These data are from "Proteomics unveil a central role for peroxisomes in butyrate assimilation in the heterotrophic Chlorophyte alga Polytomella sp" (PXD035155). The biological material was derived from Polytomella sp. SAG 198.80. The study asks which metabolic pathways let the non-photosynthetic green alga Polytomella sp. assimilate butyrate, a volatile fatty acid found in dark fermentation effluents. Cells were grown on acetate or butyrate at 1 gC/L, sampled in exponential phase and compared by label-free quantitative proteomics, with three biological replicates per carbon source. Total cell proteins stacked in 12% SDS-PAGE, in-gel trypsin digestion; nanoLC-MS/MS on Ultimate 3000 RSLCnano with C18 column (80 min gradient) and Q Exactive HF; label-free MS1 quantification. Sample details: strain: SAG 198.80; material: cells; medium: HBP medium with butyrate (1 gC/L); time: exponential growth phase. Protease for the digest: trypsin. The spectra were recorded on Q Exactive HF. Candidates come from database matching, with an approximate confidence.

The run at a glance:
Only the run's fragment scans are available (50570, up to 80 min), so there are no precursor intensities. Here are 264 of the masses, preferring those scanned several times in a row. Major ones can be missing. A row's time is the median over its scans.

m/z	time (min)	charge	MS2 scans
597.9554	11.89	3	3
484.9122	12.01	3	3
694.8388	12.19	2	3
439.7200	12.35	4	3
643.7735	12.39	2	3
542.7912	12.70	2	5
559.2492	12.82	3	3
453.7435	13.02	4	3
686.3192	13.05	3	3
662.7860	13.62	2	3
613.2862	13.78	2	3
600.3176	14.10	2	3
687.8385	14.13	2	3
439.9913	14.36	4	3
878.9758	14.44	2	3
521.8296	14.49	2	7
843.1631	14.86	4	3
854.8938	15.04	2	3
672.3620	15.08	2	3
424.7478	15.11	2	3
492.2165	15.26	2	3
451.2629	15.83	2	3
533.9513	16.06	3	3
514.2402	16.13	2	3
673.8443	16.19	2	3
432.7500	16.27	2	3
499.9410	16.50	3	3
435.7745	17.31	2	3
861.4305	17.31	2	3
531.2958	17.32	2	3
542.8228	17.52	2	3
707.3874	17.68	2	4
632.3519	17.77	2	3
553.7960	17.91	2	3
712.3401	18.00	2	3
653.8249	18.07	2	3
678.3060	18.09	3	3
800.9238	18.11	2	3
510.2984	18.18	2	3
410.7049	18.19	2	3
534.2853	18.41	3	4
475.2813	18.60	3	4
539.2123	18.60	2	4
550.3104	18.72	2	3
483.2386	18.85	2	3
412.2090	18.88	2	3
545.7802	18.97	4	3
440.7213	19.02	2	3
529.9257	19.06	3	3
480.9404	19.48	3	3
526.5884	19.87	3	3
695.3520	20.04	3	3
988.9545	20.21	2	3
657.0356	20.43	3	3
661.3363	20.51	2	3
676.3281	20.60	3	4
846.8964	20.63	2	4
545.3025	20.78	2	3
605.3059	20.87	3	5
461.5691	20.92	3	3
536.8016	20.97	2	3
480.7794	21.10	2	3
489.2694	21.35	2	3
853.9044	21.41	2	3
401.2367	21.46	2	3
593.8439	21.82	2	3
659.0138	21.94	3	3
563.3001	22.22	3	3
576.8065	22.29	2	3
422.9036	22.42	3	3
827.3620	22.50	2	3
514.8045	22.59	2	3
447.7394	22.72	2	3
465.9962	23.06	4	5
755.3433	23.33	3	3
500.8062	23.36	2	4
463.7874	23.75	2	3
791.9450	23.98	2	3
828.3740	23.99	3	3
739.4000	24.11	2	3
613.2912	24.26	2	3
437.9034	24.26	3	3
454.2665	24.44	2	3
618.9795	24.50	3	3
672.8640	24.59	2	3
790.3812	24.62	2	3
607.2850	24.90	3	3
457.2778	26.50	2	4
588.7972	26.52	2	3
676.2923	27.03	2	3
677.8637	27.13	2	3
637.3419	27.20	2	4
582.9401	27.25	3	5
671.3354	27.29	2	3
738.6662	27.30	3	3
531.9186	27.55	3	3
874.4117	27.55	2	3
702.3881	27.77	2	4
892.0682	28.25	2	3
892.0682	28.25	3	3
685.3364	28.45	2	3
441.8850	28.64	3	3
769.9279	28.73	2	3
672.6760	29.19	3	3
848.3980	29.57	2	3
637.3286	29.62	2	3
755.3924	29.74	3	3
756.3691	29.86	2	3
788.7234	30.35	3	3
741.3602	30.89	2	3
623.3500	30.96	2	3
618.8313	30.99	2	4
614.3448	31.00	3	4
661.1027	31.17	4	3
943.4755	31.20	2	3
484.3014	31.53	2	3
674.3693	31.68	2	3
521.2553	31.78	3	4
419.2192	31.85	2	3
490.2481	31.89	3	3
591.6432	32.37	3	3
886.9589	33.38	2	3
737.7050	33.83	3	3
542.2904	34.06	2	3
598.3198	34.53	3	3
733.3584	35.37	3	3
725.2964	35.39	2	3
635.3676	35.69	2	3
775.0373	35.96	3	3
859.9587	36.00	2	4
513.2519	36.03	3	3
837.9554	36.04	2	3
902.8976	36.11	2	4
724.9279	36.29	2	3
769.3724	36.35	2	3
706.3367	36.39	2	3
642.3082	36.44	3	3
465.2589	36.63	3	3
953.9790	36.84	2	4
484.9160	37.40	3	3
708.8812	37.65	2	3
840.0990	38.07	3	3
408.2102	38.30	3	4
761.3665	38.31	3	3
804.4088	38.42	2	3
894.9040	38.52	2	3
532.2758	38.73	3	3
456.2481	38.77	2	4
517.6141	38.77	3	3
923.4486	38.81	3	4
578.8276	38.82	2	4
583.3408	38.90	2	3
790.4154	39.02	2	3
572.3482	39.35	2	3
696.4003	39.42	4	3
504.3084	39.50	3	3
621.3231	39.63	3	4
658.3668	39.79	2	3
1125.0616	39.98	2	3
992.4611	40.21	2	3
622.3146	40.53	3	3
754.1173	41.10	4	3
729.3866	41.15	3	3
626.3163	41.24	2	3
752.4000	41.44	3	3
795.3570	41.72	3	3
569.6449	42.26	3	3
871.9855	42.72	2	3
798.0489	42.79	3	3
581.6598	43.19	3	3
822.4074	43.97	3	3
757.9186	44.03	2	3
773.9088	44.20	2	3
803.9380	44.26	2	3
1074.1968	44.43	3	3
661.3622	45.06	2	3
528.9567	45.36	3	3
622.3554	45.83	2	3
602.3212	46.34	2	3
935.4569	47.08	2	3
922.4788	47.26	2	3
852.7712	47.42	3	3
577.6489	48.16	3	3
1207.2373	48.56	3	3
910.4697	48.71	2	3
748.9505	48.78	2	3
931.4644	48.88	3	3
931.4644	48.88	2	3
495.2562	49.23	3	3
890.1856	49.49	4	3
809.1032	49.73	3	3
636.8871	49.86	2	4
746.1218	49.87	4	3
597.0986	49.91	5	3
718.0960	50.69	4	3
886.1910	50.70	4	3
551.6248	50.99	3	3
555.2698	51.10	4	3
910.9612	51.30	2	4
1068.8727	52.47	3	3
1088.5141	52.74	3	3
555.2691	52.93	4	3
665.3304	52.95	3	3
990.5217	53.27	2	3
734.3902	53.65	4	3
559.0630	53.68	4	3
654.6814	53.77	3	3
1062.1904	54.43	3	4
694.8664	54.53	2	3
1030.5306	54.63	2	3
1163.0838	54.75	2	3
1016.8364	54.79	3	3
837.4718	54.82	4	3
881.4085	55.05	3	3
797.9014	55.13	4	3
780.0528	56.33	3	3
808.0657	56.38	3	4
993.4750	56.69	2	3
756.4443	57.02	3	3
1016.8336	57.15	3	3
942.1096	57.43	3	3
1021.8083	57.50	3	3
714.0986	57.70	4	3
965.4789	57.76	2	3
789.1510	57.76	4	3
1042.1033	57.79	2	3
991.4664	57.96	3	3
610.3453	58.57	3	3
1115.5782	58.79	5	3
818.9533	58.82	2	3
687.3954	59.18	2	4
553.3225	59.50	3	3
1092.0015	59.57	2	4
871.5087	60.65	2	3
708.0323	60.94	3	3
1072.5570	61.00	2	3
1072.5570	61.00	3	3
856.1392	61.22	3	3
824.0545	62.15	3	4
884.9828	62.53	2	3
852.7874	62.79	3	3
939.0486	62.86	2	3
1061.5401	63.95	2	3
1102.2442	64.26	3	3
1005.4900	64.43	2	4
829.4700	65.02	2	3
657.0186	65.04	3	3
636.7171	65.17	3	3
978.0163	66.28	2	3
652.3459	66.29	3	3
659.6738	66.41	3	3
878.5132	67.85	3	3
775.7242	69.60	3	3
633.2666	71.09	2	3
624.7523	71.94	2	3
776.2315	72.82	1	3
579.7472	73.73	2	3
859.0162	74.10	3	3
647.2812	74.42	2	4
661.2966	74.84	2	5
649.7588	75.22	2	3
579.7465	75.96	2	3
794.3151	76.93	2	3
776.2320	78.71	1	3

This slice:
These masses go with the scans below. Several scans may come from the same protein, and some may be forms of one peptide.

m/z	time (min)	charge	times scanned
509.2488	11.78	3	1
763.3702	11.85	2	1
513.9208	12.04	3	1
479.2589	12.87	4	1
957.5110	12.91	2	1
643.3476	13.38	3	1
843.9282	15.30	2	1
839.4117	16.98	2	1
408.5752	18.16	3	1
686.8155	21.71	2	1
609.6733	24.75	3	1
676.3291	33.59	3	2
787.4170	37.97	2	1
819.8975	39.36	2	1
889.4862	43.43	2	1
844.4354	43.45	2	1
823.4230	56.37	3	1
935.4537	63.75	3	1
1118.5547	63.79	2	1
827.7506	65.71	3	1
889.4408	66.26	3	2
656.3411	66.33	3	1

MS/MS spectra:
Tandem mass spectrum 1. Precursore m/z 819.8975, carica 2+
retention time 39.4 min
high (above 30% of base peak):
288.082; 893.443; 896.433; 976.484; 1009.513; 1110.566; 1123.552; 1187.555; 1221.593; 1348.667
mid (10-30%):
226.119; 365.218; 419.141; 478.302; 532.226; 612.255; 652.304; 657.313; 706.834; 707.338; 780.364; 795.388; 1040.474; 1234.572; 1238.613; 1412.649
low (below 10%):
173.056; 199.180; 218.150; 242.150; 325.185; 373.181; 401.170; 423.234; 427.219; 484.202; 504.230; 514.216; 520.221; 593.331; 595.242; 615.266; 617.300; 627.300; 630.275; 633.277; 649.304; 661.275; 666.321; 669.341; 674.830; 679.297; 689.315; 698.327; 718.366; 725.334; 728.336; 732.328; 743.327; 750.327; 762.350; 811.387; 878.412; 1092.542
Likeliest peptide: DGDLQTITSDDIFAK (99%)
From: Glutaredoxin-dependent peroxiredoxin (PPAR00522_LOCUS7270, A0A7S0YDU1, Polytomella parva)
Ion assignments: 173.056 b2; 218.150 y2; 242.150 int LQ; 288.082 b3; 365.218 y3; 401.170 b4; 419.141 int TSDD; 478.302 y4; 593.331 y5; 612.255 b6-H2O; 630.275 b6; 795.388 y7; 811.387 precursor-NH3 2+; 896.433 y8; 1009.513 y9; 1110.566 y10; 1221.593 y11-NH3; 1238.613 y11
Looks chimeric with: IIPQFM[+15.9949]LQGGDFTR (2+, m/z 819.92): 423.234 y3; 652.304 y6; 780.364 y7; 893.443 y8; 1187.555 y10

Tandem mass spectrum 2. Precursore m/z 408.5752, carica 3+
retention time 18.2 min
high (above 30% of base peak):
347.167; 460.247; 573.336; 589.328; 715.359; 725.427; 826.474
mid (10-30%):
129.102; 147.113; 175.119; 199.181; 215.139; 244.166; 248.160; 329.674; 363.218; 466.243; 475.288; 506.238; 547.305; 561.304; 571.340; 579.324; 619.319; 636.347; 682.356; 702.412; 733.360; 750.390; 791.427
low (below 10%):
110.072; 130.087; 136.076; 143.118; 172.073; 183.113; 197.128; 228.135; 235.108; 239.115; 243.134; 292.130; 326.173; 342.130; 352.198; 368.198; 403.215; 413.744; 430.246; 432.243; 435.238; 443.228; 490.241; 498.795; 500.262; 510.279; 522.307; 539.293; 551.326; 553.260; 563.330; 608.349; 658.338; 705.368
Likeliest peptide: INGLTHLNITK (99%)
From: Adenylosuccinate synthetase (A6XGV9, Polytomella parva)
Ion assignments: 110.072 Imm-H; 129.102 y1-H2O; 130.087 y1-NH3; 147.113 y1; 228.135 b2; 248.160 y2; 352.198 int LTH; 363.218 y6 2+; 413.744 y7 2+; 432.243 b8 2+; 466.243 int THLN; 475.288 y4; 498.795 y9 2+; 547.305 y10-NH3 2+; 571.340 y5-NH3; 608.349 a6; 619.319 b6-NH3; 636.347 b6; 725.427 y6; 826.474 y7

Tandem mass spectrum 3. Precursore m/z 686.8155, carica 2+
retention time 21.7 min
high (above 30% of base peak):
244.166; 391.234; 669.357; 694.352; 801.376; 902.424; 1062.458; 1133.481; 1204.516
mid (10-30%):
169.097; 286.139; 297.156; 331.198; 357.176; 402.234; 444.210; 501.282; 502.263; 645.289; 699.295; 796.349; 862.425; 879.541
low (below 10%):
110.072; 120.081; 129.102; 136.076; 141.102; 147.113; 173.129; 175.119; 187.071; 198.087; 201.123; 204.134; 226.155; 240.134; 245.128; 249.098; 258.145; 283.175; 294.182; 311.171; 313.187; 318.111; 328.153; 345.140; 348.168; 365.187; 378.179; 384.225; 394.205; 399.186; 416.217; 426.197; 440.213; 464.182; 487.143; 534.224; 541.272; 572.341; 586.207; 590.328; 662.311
Likeliest peptide: APAAC[+57.0215]TGVFC[+57.0215]YR (90%)
From: Amidase domain-containing protein (PPAR00522_LOCUS8969, A0A7S0V2N9, Polytomella parva)
Ion assignments: 120.081 Imm-F; 136.076 Imm-Y; 141.102 a2; 169.097 b2; 175.119 y1; 240.134 b3; 258.145 int TGV; 283.175 a4; 311.171 b4; 645.289 y4; 801.376 y6; 902.424 y7; 1062.458 y8; 1133.481 y9; 1204.516 y10

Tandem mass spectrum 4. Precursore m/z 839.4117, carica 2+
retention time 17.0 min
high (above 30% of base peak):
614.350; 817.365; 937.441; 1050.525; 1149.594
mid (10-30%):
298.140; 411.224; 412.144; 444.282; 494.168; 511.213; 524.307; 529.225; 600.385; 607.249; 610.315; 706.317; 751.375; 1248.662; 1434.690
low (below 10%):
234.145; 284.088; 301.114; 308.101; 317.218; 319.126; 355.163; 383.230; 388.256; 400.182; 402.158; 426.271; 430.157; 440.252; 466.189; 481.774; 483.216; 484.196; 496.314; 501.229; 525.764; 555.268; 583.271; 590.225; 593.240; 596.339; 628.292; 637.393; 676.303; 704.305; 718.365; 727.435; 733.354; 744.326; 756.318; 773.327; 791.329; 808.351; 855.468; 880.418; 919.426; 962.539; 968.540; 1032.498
Likeliest peptide: EGDQVVIGEC[+47.9847]RPLSK (90%)
From: Small ribosomal subunit protein uS17 N-terminal domain-containing protein (PPAR00522_LOCUS7061, A0A7S0UW42, Polytomella parva)
Ion assignments: 234.145 y2; 284.088 b3-H2O; 301.114 int GDQ; 308.101 int C[+47.9847]R; 400.182 int GDQV; 412.144 b4-H2O; 426.271 y4-H2O; 430.157 b4; 444.282 y4; 494.168 int GEC[+47.9847]R; 501.229 a5; 511.213 b5-H2O; 525.764 y9 2+; 529.225 b5; 600.385 y5; 628.292 b6; 751.375 y6; 880.418 y7; 919.426 y8-H2O; 937.441 y8; 1050.525 y9; 1149.594 y10; 1248.662 y11

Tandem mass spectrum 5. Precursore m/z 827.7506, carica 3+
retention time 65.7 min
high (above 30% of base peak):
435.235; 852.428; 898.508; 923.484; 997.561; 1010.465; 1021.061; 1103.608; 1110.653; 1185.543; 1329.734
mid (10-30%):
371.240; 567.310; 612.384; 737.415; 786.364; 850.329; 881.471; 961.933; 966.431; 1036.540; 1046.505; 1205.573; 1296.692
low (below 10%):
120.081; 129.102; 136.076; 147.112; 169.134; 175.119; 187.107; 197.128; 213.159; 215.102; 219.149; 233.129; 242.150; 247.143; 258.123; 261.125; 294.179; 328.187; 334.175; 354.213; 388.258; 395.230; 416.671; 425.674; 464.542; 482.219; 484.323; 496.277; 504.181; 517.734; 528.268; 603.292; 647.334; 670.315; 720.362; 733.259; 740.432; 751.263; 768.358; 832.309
Likeliest peptide: AWGDSLGVGENVLM[+15.9949]LADGLATFTK (90%)
From: Glutaredoxin-dependent peroxiredoxin (PPAR00522_LOCUS7270, A0A7S0YDU1, Polytomella parva)
Ion assignments: 120.081 Imm-F; 129.102 y1-H2O; 147.112 y1; 242.150 int GLA; 258.123 b2; 395.230 y3; 496.277 y4; 567.310 y5; 737.415 y7; 768.358 b8-H2O; 786.364 b8; 923.484 y9; 1185.543 b12; 1296.692 y12

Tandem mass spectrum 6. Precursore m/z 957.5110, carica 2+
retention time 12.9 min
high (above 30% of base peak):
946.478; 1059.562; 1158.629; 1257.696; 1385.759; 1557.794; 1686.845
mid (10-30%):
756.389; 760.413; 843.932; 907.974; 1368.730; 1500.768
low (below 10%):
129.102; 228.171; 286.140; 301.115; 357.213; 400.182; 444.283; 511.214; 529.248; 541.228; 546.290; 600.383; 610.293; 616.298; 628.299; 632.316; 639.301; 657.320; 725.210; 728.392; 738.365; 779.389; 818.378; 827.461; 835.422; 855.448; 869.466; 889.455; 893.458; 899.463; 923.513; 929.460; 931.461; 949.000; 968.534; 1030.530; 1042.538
Likeliest peptide: VKEGDQVVIGEC[+57.0215]RPLSK (99%)
From: Small ribosomal subunit protein uS17 N-terminal domain-containing protein (PPAR00522_LOCUS7061, A0A7S0UW42, Polytomella parva)
Ion assignments: 129.102 y1-H2O; 228.171 b2; 301.115 int GDQ; 357.213 b3; 400.182 int GDQV; 444.283 y4; 600.383 y5; 657.320 b6; 728.392 a7; 756.389 b7; 760.413 y6; 827.461 a8; 835.422 y15-NH3 2+; 843.932 y15 2+; 855.448 b8; 889.455 y7; 899.463 y16-NH3 2+; 907.974 y16 2+; 946.478 y8; 949.000 precursor-NH3 2+; 968.534 b9; 1042.538 y9-NH3; 1059.562 y9; 1158.629 y10; 1257.696 y11; 1368.730 y12-NH3; 1385.759 y12; 1500.768 y13; 1557.794 y14; 1686.845 y15

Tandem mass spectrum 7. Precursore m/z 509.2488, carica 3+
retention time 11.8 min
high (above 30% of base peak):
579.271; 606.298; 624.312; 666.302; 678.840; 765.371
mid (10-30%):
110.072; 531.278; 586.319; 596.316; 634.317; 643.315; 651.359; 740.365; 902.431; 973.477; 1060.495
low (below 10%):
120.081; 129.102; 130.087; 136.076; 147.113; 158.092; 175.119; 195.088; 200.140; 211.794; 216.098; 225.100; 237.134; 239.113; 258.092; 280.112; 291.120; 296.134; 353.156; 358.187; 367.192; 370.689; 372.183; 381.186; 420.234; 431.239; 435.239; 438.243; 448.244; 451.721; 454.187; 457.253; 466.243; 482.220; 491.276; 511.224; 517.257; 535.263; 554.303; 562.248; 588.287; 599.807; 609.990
Likeliest peptide: HTNISAHVSPC[+57.0215]FR (99%)
From: Small ribosomal subunit protein uS17 N-terminal domain-containing protein (PPAR00522_LOCUS7061, A0A7S0UW42, Polytomella parva)
Ion assignments: 110.072 Imm-H; 120.081 Imm-F; 158.092 y1-NH3; 175.119 y1; 216.098 int TN; 237.134 int HV; 239.113 b2; 258.092 int PC[+57.0215]; 296.134 int SAH; 353.156 b3; 372.183 b7-H2O 2+; 381.186 b7 2+; 438.243 a4; 451.721 y7 2+; 466.243 b4; 482.220 y3; 535.263 b5-H2O; 562.248 y4-NH3; 579.271 y4; 596.316 a6; 606.298 b6-H2O; 624.312 b6; 666.302 y5; 765.371 y6; 902.431 y7; 973.477 y8; 1060.495 y9

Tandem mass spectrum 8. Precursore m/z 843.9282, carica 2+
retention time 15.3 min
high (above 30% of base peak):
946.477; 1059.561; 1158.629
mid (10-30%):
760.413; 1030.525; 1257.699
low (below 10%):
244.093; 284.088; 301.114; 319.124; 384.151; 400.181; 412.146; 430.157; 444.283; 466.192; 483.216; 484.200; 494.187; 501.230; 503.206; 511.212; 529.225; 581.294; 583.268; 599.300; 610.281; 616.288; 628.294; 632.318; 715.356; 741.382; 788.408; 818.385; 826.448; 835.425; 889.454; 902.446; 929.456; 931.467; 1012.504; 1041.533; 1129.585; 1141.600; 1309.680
Against scan 4, this peptide measures about 9.03 Da heavier. Shared peaks include scan 4's b4, b5, b6 and y4. Shifted by that mass: scan 4's y6 to 760.413, y7 to 889.454, y8 to 946.477, y9 to 1059.561, y10 to 1158.629.
Likeliest peptide: EGDQVVIGEC[+57.0215]RPLSK (99%)
From: Small ribosomal subunit protein uS17 N-terminal domain-containing protein (PPAR00522_LOCUS7061, A0A7S0UW42, Polytomella parva)
Ion assignments: 244.093 int DQ; 284.088 b3-H2O; 301.114 int GDQ; 400.181 int GDQV; 412.146 b4-H2O; 430.157 b4; 444.283 y4; 501.230 a5; 503.206 int GEC[+57.0215]R; 511.212 b5-H2O; 529.225 b5; 610.281 b6-H2O; 628.294 b6; 741.382 b7; 760.413 y6; 889.454 y7; 929.456 y8-NH3; 946.477 y8; 1059.561 y9; 1141.600 y10-NH3; 1158.629 y10; 1257.699 y11

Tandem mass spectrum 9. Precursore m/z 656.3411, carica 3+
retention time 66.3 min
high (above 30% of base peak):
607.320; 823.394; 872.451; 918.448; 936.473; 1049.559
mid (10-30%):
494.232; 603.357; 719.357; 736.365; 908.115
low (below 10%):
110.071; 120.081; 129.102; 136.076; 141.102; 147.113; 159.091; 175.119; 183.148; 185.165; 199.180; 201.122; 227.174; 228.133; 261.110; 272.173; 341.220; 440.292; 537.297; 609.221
Likeliest peptide: FSAEELQLLLSEIGFDR (90%)
From: SAM domain-containing protein (PPAR00522_LOCUS8992, A0A7S0UYY4, Polytomella parva)
Ion assignments: 120.081 Imm-F; 175.119 y1; 199.180 int LL-CO; 201.122 int LS; 227.174 int LL; 494.232 y4; 607.320 y5; 736.365 y6; 823.394 y7; 918.448 b8; 936.473 y8; 1049.559 y9

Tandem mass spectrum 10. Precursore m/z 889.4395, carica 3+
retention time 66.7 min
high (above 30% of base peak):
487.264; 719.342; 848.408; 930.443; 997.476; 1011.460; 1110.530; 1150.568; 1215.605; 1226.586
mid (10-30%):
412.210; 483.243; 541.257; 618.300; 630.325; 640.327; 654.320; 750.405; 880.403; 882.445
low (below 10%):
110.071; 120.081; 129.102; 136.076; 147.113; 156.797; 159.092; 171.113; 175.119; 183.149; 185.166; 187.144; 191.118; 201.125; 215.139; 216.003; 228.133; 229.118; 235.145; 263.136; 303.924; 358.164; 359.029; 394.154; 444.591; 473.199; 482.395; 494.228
Likeliest peptide: AFPSNLEVLEDVEIVYETMPGWK (90%)
From: Adenylosuccinate synthetase (A6XGV9, Polytomella parva)
Ion assignments: 120.081 Imm-F; 129.102 y1-H2O; 136.076 Imm-Y; 147.113 y1; 159.092 Imm-W; 191.118 a2; 201.125 int EV-CO; 228.133 int NL; 229.118 int EV; 487.264 y4; 618.300 y5; 630.325 b6; 640.327 int PSNLEV; 719.342 y6; 848.408 y7; 1011.460 y8; 1110.530 y9; 1215.605 b11

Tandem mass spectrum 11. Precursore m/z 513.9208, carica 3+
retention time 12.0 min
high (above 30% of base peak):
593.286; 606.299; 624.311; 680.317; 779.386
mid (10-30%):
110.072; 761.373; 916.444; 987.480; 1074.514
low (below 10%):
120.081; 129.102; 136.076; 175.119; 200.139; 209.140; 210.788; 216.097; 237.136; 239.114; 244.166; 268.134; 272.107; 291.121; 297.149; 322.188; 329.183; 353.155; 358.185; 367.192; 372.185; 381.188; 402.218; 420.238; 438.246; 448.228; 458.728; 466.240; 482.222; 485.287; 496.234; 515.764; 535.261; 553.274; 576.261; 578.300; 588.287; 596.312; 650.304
Compared with scan 7, the neutral mass is about 14.02 Da heavier. Shared peaks include scan 7's b2, b3, b4, b6, b7 2+ and y1. Shifted by that mass: scan 7's y3 to 496.234, y4 to 593.286, y5 to 680.317, y6 to 779.386, y7 to 916.444.
Likeliest peptide: HTNISAHVSPC[+71.0371]FR (90%)
From: Small ribosomal subunit protein uS17 N-terminal domain-containing protein (PPAR00522_LOCUS7061, A0A7S0UW42, Polytomella parva)
Ion assignments: 110.072 Imm-H; 120.081 Imm-F; 175.119 y1; 209.140 int HV-CO; 216.097 int TN; 237.136 int HV; 239.114 b2; 268.134 b5-H2O 2+; 272.107 int PC[+71.0371]; 297.149 y4 2+; 322.188 y2; 329.183 int TNI; 353.155 b3; 372.185 b7-H2O 2+; 381.188 b7 2+; 438.246 a4; 448.228 b4-H2O; 458.728 y7 2+; 466.240 b4; 496.234 y3; 535.261 b5-H2O; 553.274 b5; 576.261 y4-NH3; 593.286 y4; 596.312 a6; 606.299 b6-H2O; 624.311 b6; 680.317 y5; 761.373 b7; 779.386 y6; 916.444 y7; 987.480 y8; 1074.514 y9

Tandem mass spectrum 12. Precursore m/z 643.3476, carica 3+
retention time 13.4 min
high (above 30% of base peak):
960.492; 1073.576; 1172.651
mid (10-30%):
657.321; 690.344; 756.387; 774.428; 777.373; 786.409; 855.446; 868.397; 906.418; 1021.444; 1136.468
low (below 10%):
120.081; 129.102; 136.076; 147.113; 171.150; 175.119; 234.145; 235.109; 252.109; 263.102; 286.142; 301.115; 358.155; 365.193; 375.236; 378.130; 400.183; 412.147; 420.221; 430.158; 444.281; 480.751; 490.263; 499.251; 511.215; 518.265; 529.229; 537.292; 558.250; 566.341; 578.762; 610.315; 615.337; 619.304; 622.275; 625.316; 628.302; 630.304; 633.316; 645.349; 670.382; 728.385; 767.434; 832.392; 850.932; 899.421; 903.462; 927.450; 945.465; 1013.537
Relative to scan 6, the neutral mass is about 14.01 Da heavier. The peaks in common include that scan's b6, b7, b8 and y4. Shifted by that mass: that scan's y6 to 774.428, y7 to 903.462, y8 to 960.492, y9 to 1073.576, y10 to 1172.651.
Likeliest peptide: VKEGDQVVIGEC[+57.0215]R[+14.0157]PLSK (90%)
From: Small ribosomal subunit protein uS17 N-terminal domain-containing protein (PPAR00522_LOCUS7061, A0A7S0UW42, Polytomella parva)
Ion assignments: 129.102 y1-H2O; 147.113 y1; 234.145 y2; 301.115 int GDQ; 400.183 int GDQV; 430.158 int EGDQ; 444.281 y4; 480.751 y8 2+; 537.292 y9 2+; 657.321 b6; 756.387 b7; 774.428 y6; 786.409 y14 2+; 850.932 y15 2+; 855.446 b8; 903.462 y7; 960.492 y8; 1073.576 y9; 1172.651 y10

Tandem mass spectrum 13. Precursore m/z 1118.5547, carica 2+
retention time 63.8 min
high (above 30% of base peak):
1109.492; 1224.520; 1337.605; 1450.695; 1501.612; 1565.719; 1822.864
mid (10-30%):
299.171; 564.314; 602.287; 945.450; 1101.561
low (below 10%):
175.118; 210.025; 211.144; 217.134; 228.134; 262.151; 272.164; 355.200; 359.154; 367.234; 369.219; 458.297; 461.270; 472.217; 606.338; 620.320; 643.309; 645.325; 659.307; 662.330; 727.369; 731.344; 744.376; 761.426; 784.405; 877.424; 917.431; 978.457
Likeliest peptide: LNAISGLDLLDMTEEEMAIR as its M+2 isotope (99%)
From: SAM domain-containing protein (PPAR00522_LOCUS8992, A0A7S0UYY4, Polytomella parva)
Ion assignments: 175.118 y1; 228.134 b2; 299.171 b3; 602.287 y5-NH3; 731.344 y6-NH3; 978.457 y8; 1109.492 y9; 1224.520 y10; 1337.605 y11; 1450.695 y12; 1565.719 y13; 1822.864 y16

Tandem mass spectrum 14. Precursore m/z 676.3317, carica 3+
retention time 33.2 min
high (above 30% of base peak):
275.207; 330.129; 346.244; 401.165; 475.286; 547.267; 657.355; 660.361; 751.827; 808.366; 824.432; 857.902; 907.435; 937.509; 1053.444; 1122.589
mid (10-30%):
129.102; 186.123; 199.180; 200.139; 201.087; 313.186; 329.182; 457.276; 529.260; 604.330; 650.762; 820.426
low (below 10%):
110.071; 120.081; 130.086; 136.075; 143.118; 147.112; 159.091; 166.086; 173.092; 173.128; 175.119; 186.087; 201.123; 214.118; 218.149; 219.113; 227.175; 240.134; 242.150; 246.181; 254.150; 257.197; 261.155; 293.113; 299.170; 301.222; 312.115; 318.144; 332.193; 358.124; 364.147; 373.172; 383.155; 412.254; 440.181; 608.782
Likeliest peptide: no reliable match

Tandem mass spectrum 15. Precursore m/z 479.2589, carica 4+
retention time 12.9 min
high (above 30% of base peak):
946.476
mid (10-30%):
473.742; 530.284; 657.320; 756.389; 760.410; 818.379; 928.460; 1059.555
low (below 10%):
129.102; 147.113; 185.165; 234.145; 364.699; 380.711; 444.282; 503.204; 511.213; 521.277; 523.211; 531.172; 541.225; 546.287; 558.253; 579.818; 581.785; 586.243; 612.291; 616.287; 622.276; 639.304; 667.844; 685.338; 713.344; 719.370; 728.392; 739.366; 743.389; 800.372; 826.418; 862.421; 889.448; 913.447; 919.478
Same neutral mass as scan 6, at another charge and at about the same time. Recurring here: that scan's b6, b7, y4, y6, y7, y8 and y9.
Likeliest peptide: VKEGDQVVIGEC[+57.0215]RPLSK (99%)
From: Small ribosomal subunit protein uS17 N-terminal domain-containing protein (PPAR00522_LOCUS7061, A0A7S0UW42, Polytomella parva)
Ion assignments: 129.102 y1-H2O; 147.113 y1; 234.145 y2; 380.711 y6 2+; 444.282 y4; 473.742 y8 2+; 503.204 int GEC[+57.0215]R; 521.277 y9-H2O 2+; 530.284 y9 2+; 579.818 y10 2+; 639.304 b6-H2O; 657.320 b6; 728.392 a7; 739.366 b7-NH3; 743.389 y6-NH3; 756.389 b7; 760.410 y6; 889.448 y7; 928.460 y8-H2O; 946.476 y8; 1059.555 y9

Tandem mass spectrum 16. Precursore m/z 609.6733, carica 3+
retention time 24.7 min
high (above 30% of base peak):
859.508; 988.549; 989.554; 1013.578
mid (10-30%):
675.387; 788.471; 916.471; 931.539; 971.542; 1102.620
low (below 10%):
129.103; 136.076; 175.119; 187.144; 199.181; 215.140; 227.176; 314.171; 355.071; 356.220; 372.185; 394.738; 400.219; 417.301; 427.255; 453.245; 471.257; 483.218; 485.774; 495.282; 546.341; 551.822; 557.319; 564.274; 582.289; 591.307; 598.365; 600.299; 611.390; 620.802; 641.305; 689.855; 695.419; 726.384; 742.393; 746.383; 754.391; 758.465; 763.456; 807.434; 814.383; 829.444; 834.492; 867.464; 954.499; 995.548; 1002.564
Likeliest peptide: TIEAGDKVPSATFHILK (90%)
From: Glutaredoxin-dependent peroxiredoxin (PPAR00522_LOCUS7270, A0A7S0YDU1, Polytomella parva)
Ion assignments: 129.103 y1-H2O; 187.144 y3 2+; 215.140 b2; 495.282 y14 3+; 758.465 y6; 995.548 y9-H2O; 1013.578 y9

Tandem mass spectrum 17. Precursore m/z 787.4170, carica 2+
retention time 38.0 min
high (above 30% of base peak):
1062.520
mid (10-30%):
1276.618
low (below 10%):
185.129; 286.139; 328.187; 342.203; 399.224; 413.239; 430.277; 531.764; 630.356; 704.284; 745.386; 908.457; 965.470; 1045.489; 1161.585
Likeliest peptide: ALIDVPGYDAEAIAR (99%)
From: Uncharacterized protein (PPAR00522_LOCUS14035, A0A7S0V3D0, Polytomella parva)
Ion assignments: 185.129 b2; 328.187 int IDV; 342.203 int LID; 413.239 b4; 430.277 y4; 531.764 y10 2+; 630.356 y6; 745.386 y7; 908.457 y8; 965.470 y9; 1045.489 y10-NH3; 1062.520 y10; 1161.585 y11; 1276.618 y12

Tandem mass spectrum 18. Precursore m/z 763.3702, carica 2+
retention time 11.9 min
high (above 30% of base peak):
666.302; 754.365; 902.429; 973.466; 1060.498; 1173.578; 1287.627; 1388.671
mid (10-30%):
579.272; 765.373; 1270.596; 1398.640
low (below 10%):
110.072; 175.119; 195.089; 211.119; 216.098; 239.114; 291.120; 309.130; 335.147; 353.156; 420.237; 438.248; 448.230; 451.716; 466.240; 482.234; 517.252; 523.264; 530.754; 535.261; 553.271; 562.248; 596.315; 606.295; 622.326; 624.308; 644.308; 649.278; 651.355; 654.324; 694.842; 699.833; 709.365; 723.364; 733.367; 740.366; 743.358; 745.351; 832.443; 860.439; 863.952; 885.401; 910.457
The same neutral mass as scan 7, at another charge and at about the same time. Shared peaks include scan 7's y1, y4, y5, y6, y7, y7 2+, y8 and y9.
Likeliest peptide: HTNISAHVSPC[+57.0215]FR (99%)
From: Small ribosomal subunit protein uS17 N-terminal domain-containing protein (PPAR00522_LOCUS7061, A0A7S0UW42, Polytomella parva)
Ion assignments: 110.072 Imm-H; 175.119 y1; 211.119 a2; 216.098 int TN; 239.114 b2; 335.147 b3-H2O; 353.156 b3; 438.248 a4; 448.230 b4-H2O; 451.716 y7 2+; 466.240 b4; 530.754 y9 2+; 535.261 b5-H2O; 553.271 b5; 562.248 y4-NH3; 579.272 y4; 596.315 a6; 606.295 b6-H2O; 624.308 b6; 644.308 y11 2+; 649.278 y5-NH3; 666.302 y5; 694.842 y12 2+; 743.358 b7-H2O; 754.365 precursor-H2O 2+; 765.373 y6; 832.443 a8; 860.439 b8; 885.401 y7-NH3; 902.429 y7; 973.466 y8; 1060.498 y9; 1173.578 y10; 1270.596 y11-NH3; 1287.627 y11; 1388.671 y12

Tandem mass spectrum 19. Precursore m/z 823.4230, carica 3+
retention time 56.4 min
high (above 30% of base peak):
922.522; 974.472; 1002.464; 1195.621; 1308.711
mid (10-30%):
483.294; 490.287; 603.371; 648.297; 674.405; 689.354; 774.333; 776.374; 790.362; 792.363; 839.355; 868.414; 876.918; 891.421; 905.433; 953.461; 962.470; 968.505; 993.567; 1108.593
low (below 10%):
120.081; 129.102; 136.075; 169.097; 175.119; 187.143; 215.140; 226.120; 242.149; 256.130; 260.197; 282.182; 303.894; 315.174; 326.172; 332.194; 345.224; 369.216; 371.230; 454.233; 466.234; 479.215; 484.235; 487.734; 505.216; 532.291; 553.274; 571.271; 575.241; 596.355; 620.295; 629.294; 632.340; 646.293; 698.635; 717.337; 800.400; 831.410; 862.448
Likeliest peptide: LQDQYGSISPALSDATFAITELK (99%)
From: SAM domain-containing protein (PPAR00522_LOCUS8992, A0A7S0UYY4, Polytomella parva)
Ion assignments: 120.081 Imm-F; 129.102 y1-H2O; 136.075 Imm-Y; 169.097 int PA; 187.143 int IT-CO; 215.140 int IT; 242.149 b2; 256.130 int SPA; 260.197 y2; 282.182 int PAL; 332.194 int FAI; 369.216 int ISPA; 371.230 y3-H2O; 490.287 y4; 603.371 y5; 648.297 b5; 674.405 y6; 774.333 b7-H2O; 792.363 b7; 905.433 b8; 922.522 y8; 974.472 b9-H2O; 993.567 y9; 1108.593 y10; 1195.621 y11; 1308.711 y12

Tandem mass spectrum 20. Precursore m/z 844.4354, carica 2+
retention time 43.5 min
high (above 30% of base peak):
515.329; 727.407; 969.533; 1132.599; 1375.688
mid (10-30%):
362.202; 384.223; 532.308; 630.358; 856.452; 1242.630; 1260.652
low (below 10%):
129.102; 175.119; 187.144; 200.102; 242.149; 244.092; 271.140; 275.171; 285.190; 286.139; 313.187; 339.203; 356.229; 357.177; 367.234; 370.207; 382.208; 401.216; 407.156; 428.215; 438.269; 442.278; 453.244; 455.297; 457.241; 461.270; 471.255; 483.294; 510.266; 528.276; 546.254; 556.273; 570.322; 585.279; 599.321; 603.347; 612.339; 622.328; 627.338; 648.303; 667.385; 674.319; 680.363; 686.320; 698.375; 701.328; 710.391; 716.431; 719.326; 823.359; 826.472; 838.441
Likeliest peptide: AAGLDQYLEPN[+0.9840]GLGLR (98%)
From: Glutaredoxin-dependent peroxiredoxin (PPAR00522_LOCUS7270, A0A7S0YDU1, Polytomella parva)
Ion assignments: 175.119 y1; 200.102 b3; 242.149 int AGL; 244.092 int DQ; 285.190 a4; 286.139 int GLD; 313.187 b4; 357.177 int LDQ; 407.156 int DQY; 428.215 b5; 515.329 y5; 528.276 a6; 556.273 b6; 630.358 y6; 701.328 b7-H2O; 727.407 y7; 838.441 y8-H2O; 856.452 y8; 969.533 y9; 1132.599 y10; 1260.652 y11; 1375.688 y12

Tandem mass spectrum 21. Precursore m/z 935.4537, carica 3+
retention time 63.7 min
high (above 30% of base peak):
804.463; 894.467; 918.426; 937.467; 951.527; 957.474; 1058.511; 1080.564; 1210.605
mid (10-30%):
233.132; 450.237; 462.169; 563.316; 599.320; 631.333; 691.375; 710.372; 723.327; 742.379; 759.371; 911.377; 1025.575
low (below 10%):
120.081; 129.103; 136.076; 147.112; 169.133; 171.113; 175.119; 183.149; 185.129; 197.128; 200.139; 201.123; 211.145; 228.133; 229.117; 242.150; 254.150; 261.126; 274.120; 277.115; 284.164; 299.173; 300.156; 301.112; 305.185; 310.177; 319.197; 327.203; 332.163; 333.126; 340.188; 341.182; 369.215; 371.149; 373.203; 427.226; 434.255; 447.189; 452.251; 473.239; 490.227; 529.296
Likeliest peptide: M[+15.9949]IADIDKDGSGTIDFEEFLQLMTAK (99%)
From: Caltractin (PPAR00522_LOCUS1276, A0A6U0TH50, Polytomella parva)
Ion assignments: 120.081 Imm-F; 129.103 y1-H2O; 147.112 y1; 197.128 b2-CH4SO; 200.139 y2-H2O; 201.123 y2-NH3; 233.132 a2; 261.126 b2; 300.156 int IAD; 319.197 y3; 332.163 b3; 447.189 b4; 450.237 y4; 563.316 y5; 691.375 y6; 804.463 y7; 918.426 b8; 951.527 y8; 1080.564 y9

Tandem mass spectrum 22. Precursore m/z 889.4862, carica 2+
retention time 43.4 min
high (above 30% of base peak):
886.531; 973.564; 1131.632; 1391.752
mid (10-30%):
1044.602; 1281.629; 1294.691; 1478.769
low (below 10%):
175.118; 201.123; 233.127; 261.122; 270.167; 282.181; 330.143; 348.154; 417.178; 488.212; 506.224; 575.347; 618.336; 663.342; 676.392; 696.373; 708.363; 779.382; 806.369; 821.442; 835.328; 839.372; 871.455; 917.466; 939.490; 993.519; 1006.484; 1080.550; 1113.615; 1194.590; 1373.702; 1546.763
Likeliest peptide: LSVSPYSASPITTVLSR (99%)
From: Amidase domain-containing protein (PPAR00522_LOCUS8969, A0A7S0V2N9, Polytomella parva)
Ion assignments: 175.118 y1; 201.123 b2; 233.127 int PY-CO; 261.122 int PY; 282.181 b3-H2O; 330.143 int SPY-H2O; 348.154 int SPY; 506.224 int PYSAS; 575.347 y5; 676.392 y6; 696.373 y13 2+; 886.531 y8; 973.564 y9; 1044.602 y10; 1113.615 y11-H2O; 1131.632 y11; 1294.691 y12; 1391.752 y13; 1478.769 y14

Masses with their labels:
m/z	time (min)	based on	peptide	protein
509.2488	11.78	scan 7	HTNISAHVSPC[+57.0215]FR	Small ribosomal subunit protein uS17 N-terminal domain-containing protein (A0A7S0UW42)
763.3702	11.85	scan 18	HTNISAHVSPC[+57.0215]FR	Small ribosomal subunit protein uS17 N-terminal domain-containing protein (A0A7S0UW42)
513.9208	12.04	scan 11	HTNISAHVSPC[+71.0371]FR	Small ribosomal subunit protein uS17 N-terminal domain-containing protein (A0A7S0UW42)
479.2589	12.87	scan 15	VKEGDQVVIGEC[+57.0215]RPLSK	Small ribosomal subunit protein uS17 N-terminal domain-containing protein (A0A7S0UW42)
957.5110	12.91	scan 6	VKEGDQVVIGEC[+57.0215]RPLSK	Small ribosomal subunit protein uS17 N-terminal domain-containing protein (A0A7S0UW42)
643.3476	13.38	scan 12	VKEGDQVVIGEC[+57.0215]R[+14.0157]PLSK	Small ribosomal subunit protein uS17 N-terminal domain-containing protein (A0A7S0UW42)
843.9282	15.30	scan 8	EGDQVVIGEC[+57.0215]RPLSK	Small ribosomal subunit protein uS17 N-terminal domain-containing protein (A0A7S0UW42)
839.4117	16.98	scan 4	EGDQVVIGEC[+47.9847]RPLSK	Small ribosomal subunit protein uS17 N-terminal domain-containing protein (A0A7S0UW42)
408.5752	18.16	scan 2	INGLTHLNITK	Adenylosuccinate synthetase (A6XGV9)
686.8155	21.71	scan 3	APAAC[+57.0215]TGVFC[+57.0215]YR	Amidase domain-containing protein (A0A7S0V2N9)
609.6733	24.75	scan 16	TIEAGDKVPSATFHILK	Glutaredoxin-dependent peroxiredoxin (A0A7S0YDU1)
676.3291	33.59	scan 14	not assigned	-
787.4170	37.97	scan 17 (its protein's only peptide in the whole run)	ALIDVPGYDAEAIAR	Uncharacterized protein (A0A7S0V3D0) (rests on one peptide)
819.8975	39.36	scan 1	DGDLQTITSDDIFAK	Glutaredoxin-dependent peroxiredoxin (A0A7S0YDU1)
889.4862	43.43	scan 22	LSVSPYSASPITTVLSR	Amidase domain-containing protein (A0A7S0V2N9)
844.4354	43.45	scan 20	AAGLDQYLEPN[+0.9840]GLGLR	Glutaredoxin-dependent peroxiredoxin (A0A7S0YDU1)
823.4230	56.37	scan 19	LQDQYGSISPALSDATFAITELK	SAM domain-containing protein (A0A7S0UYY4)
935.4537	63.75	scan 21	M[+15.9949]IADIDKDGSGTIDFEEFLQLMTAK	Caltractin (A0A6U0TH50)
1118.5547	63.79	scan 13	LNAISGLDLLDMTEEEMAIR as its M+2 isotope	SAM domain-containing protein (A0A7S0UYY4)
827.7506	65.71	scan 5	AWGDSLGVGENVLM[+15.9949]LADGLATFTK	Glutaredoxin-dependent peroxiredoxin (A0A7S0YDU1)
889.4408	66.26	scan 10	AFPSNLEVLEDVEIVYETMPGWK	Adenylosuccinate synthetase (A6XGV9)
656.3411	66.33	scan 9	FSAEELQLLLSEIGFDR	SAM domain-containing protein (A0A7S0UYY4)

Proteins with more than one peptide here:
- Scans 1, 5, 16 and 20: 4 peptides of Glutaredoxin-dependent peroxiredoxin (PPAR00522_LOCUS7270, A0A7S0YDU1, Polytomella parva). These scans cover residues 17-48 and 100-139 of its 175 residues.
- Scans 2 and 10: 2 peptides of Adenylosuccinate synthetase (A6XGV9, Polytomella parva). These scans cover residues 10-20 and 46-68 of its 119 residues.
- Scans 3 and 22: 2 peptides of Amidase domain-containing protein (PPAR00522_LOCUS8969, A0A7S0V2N9, Polytomella parva). These scans cover residues 249-265 and 327-338 of its 346 residues.
- Scans 4, 6, 7, 8, 11, 12, 15 and 18: 3 peptides of Small ribosomal subunit protein uS17 N-terminal domain-containing protein (PPAR00522_LOCUS7061, A0A7S0UW42, Polytomella parva). These scans cover residues 104-133 of its 156 residues.
- Scans 9, 13 and 19: 3 peptides of SAM domain-containing protein (PPAR00522_LOCUS8992, A0A7S0UYY4, Polytomella parva). These scans cover residues 56-78, 422-438 and 446-465 of its 559 residues.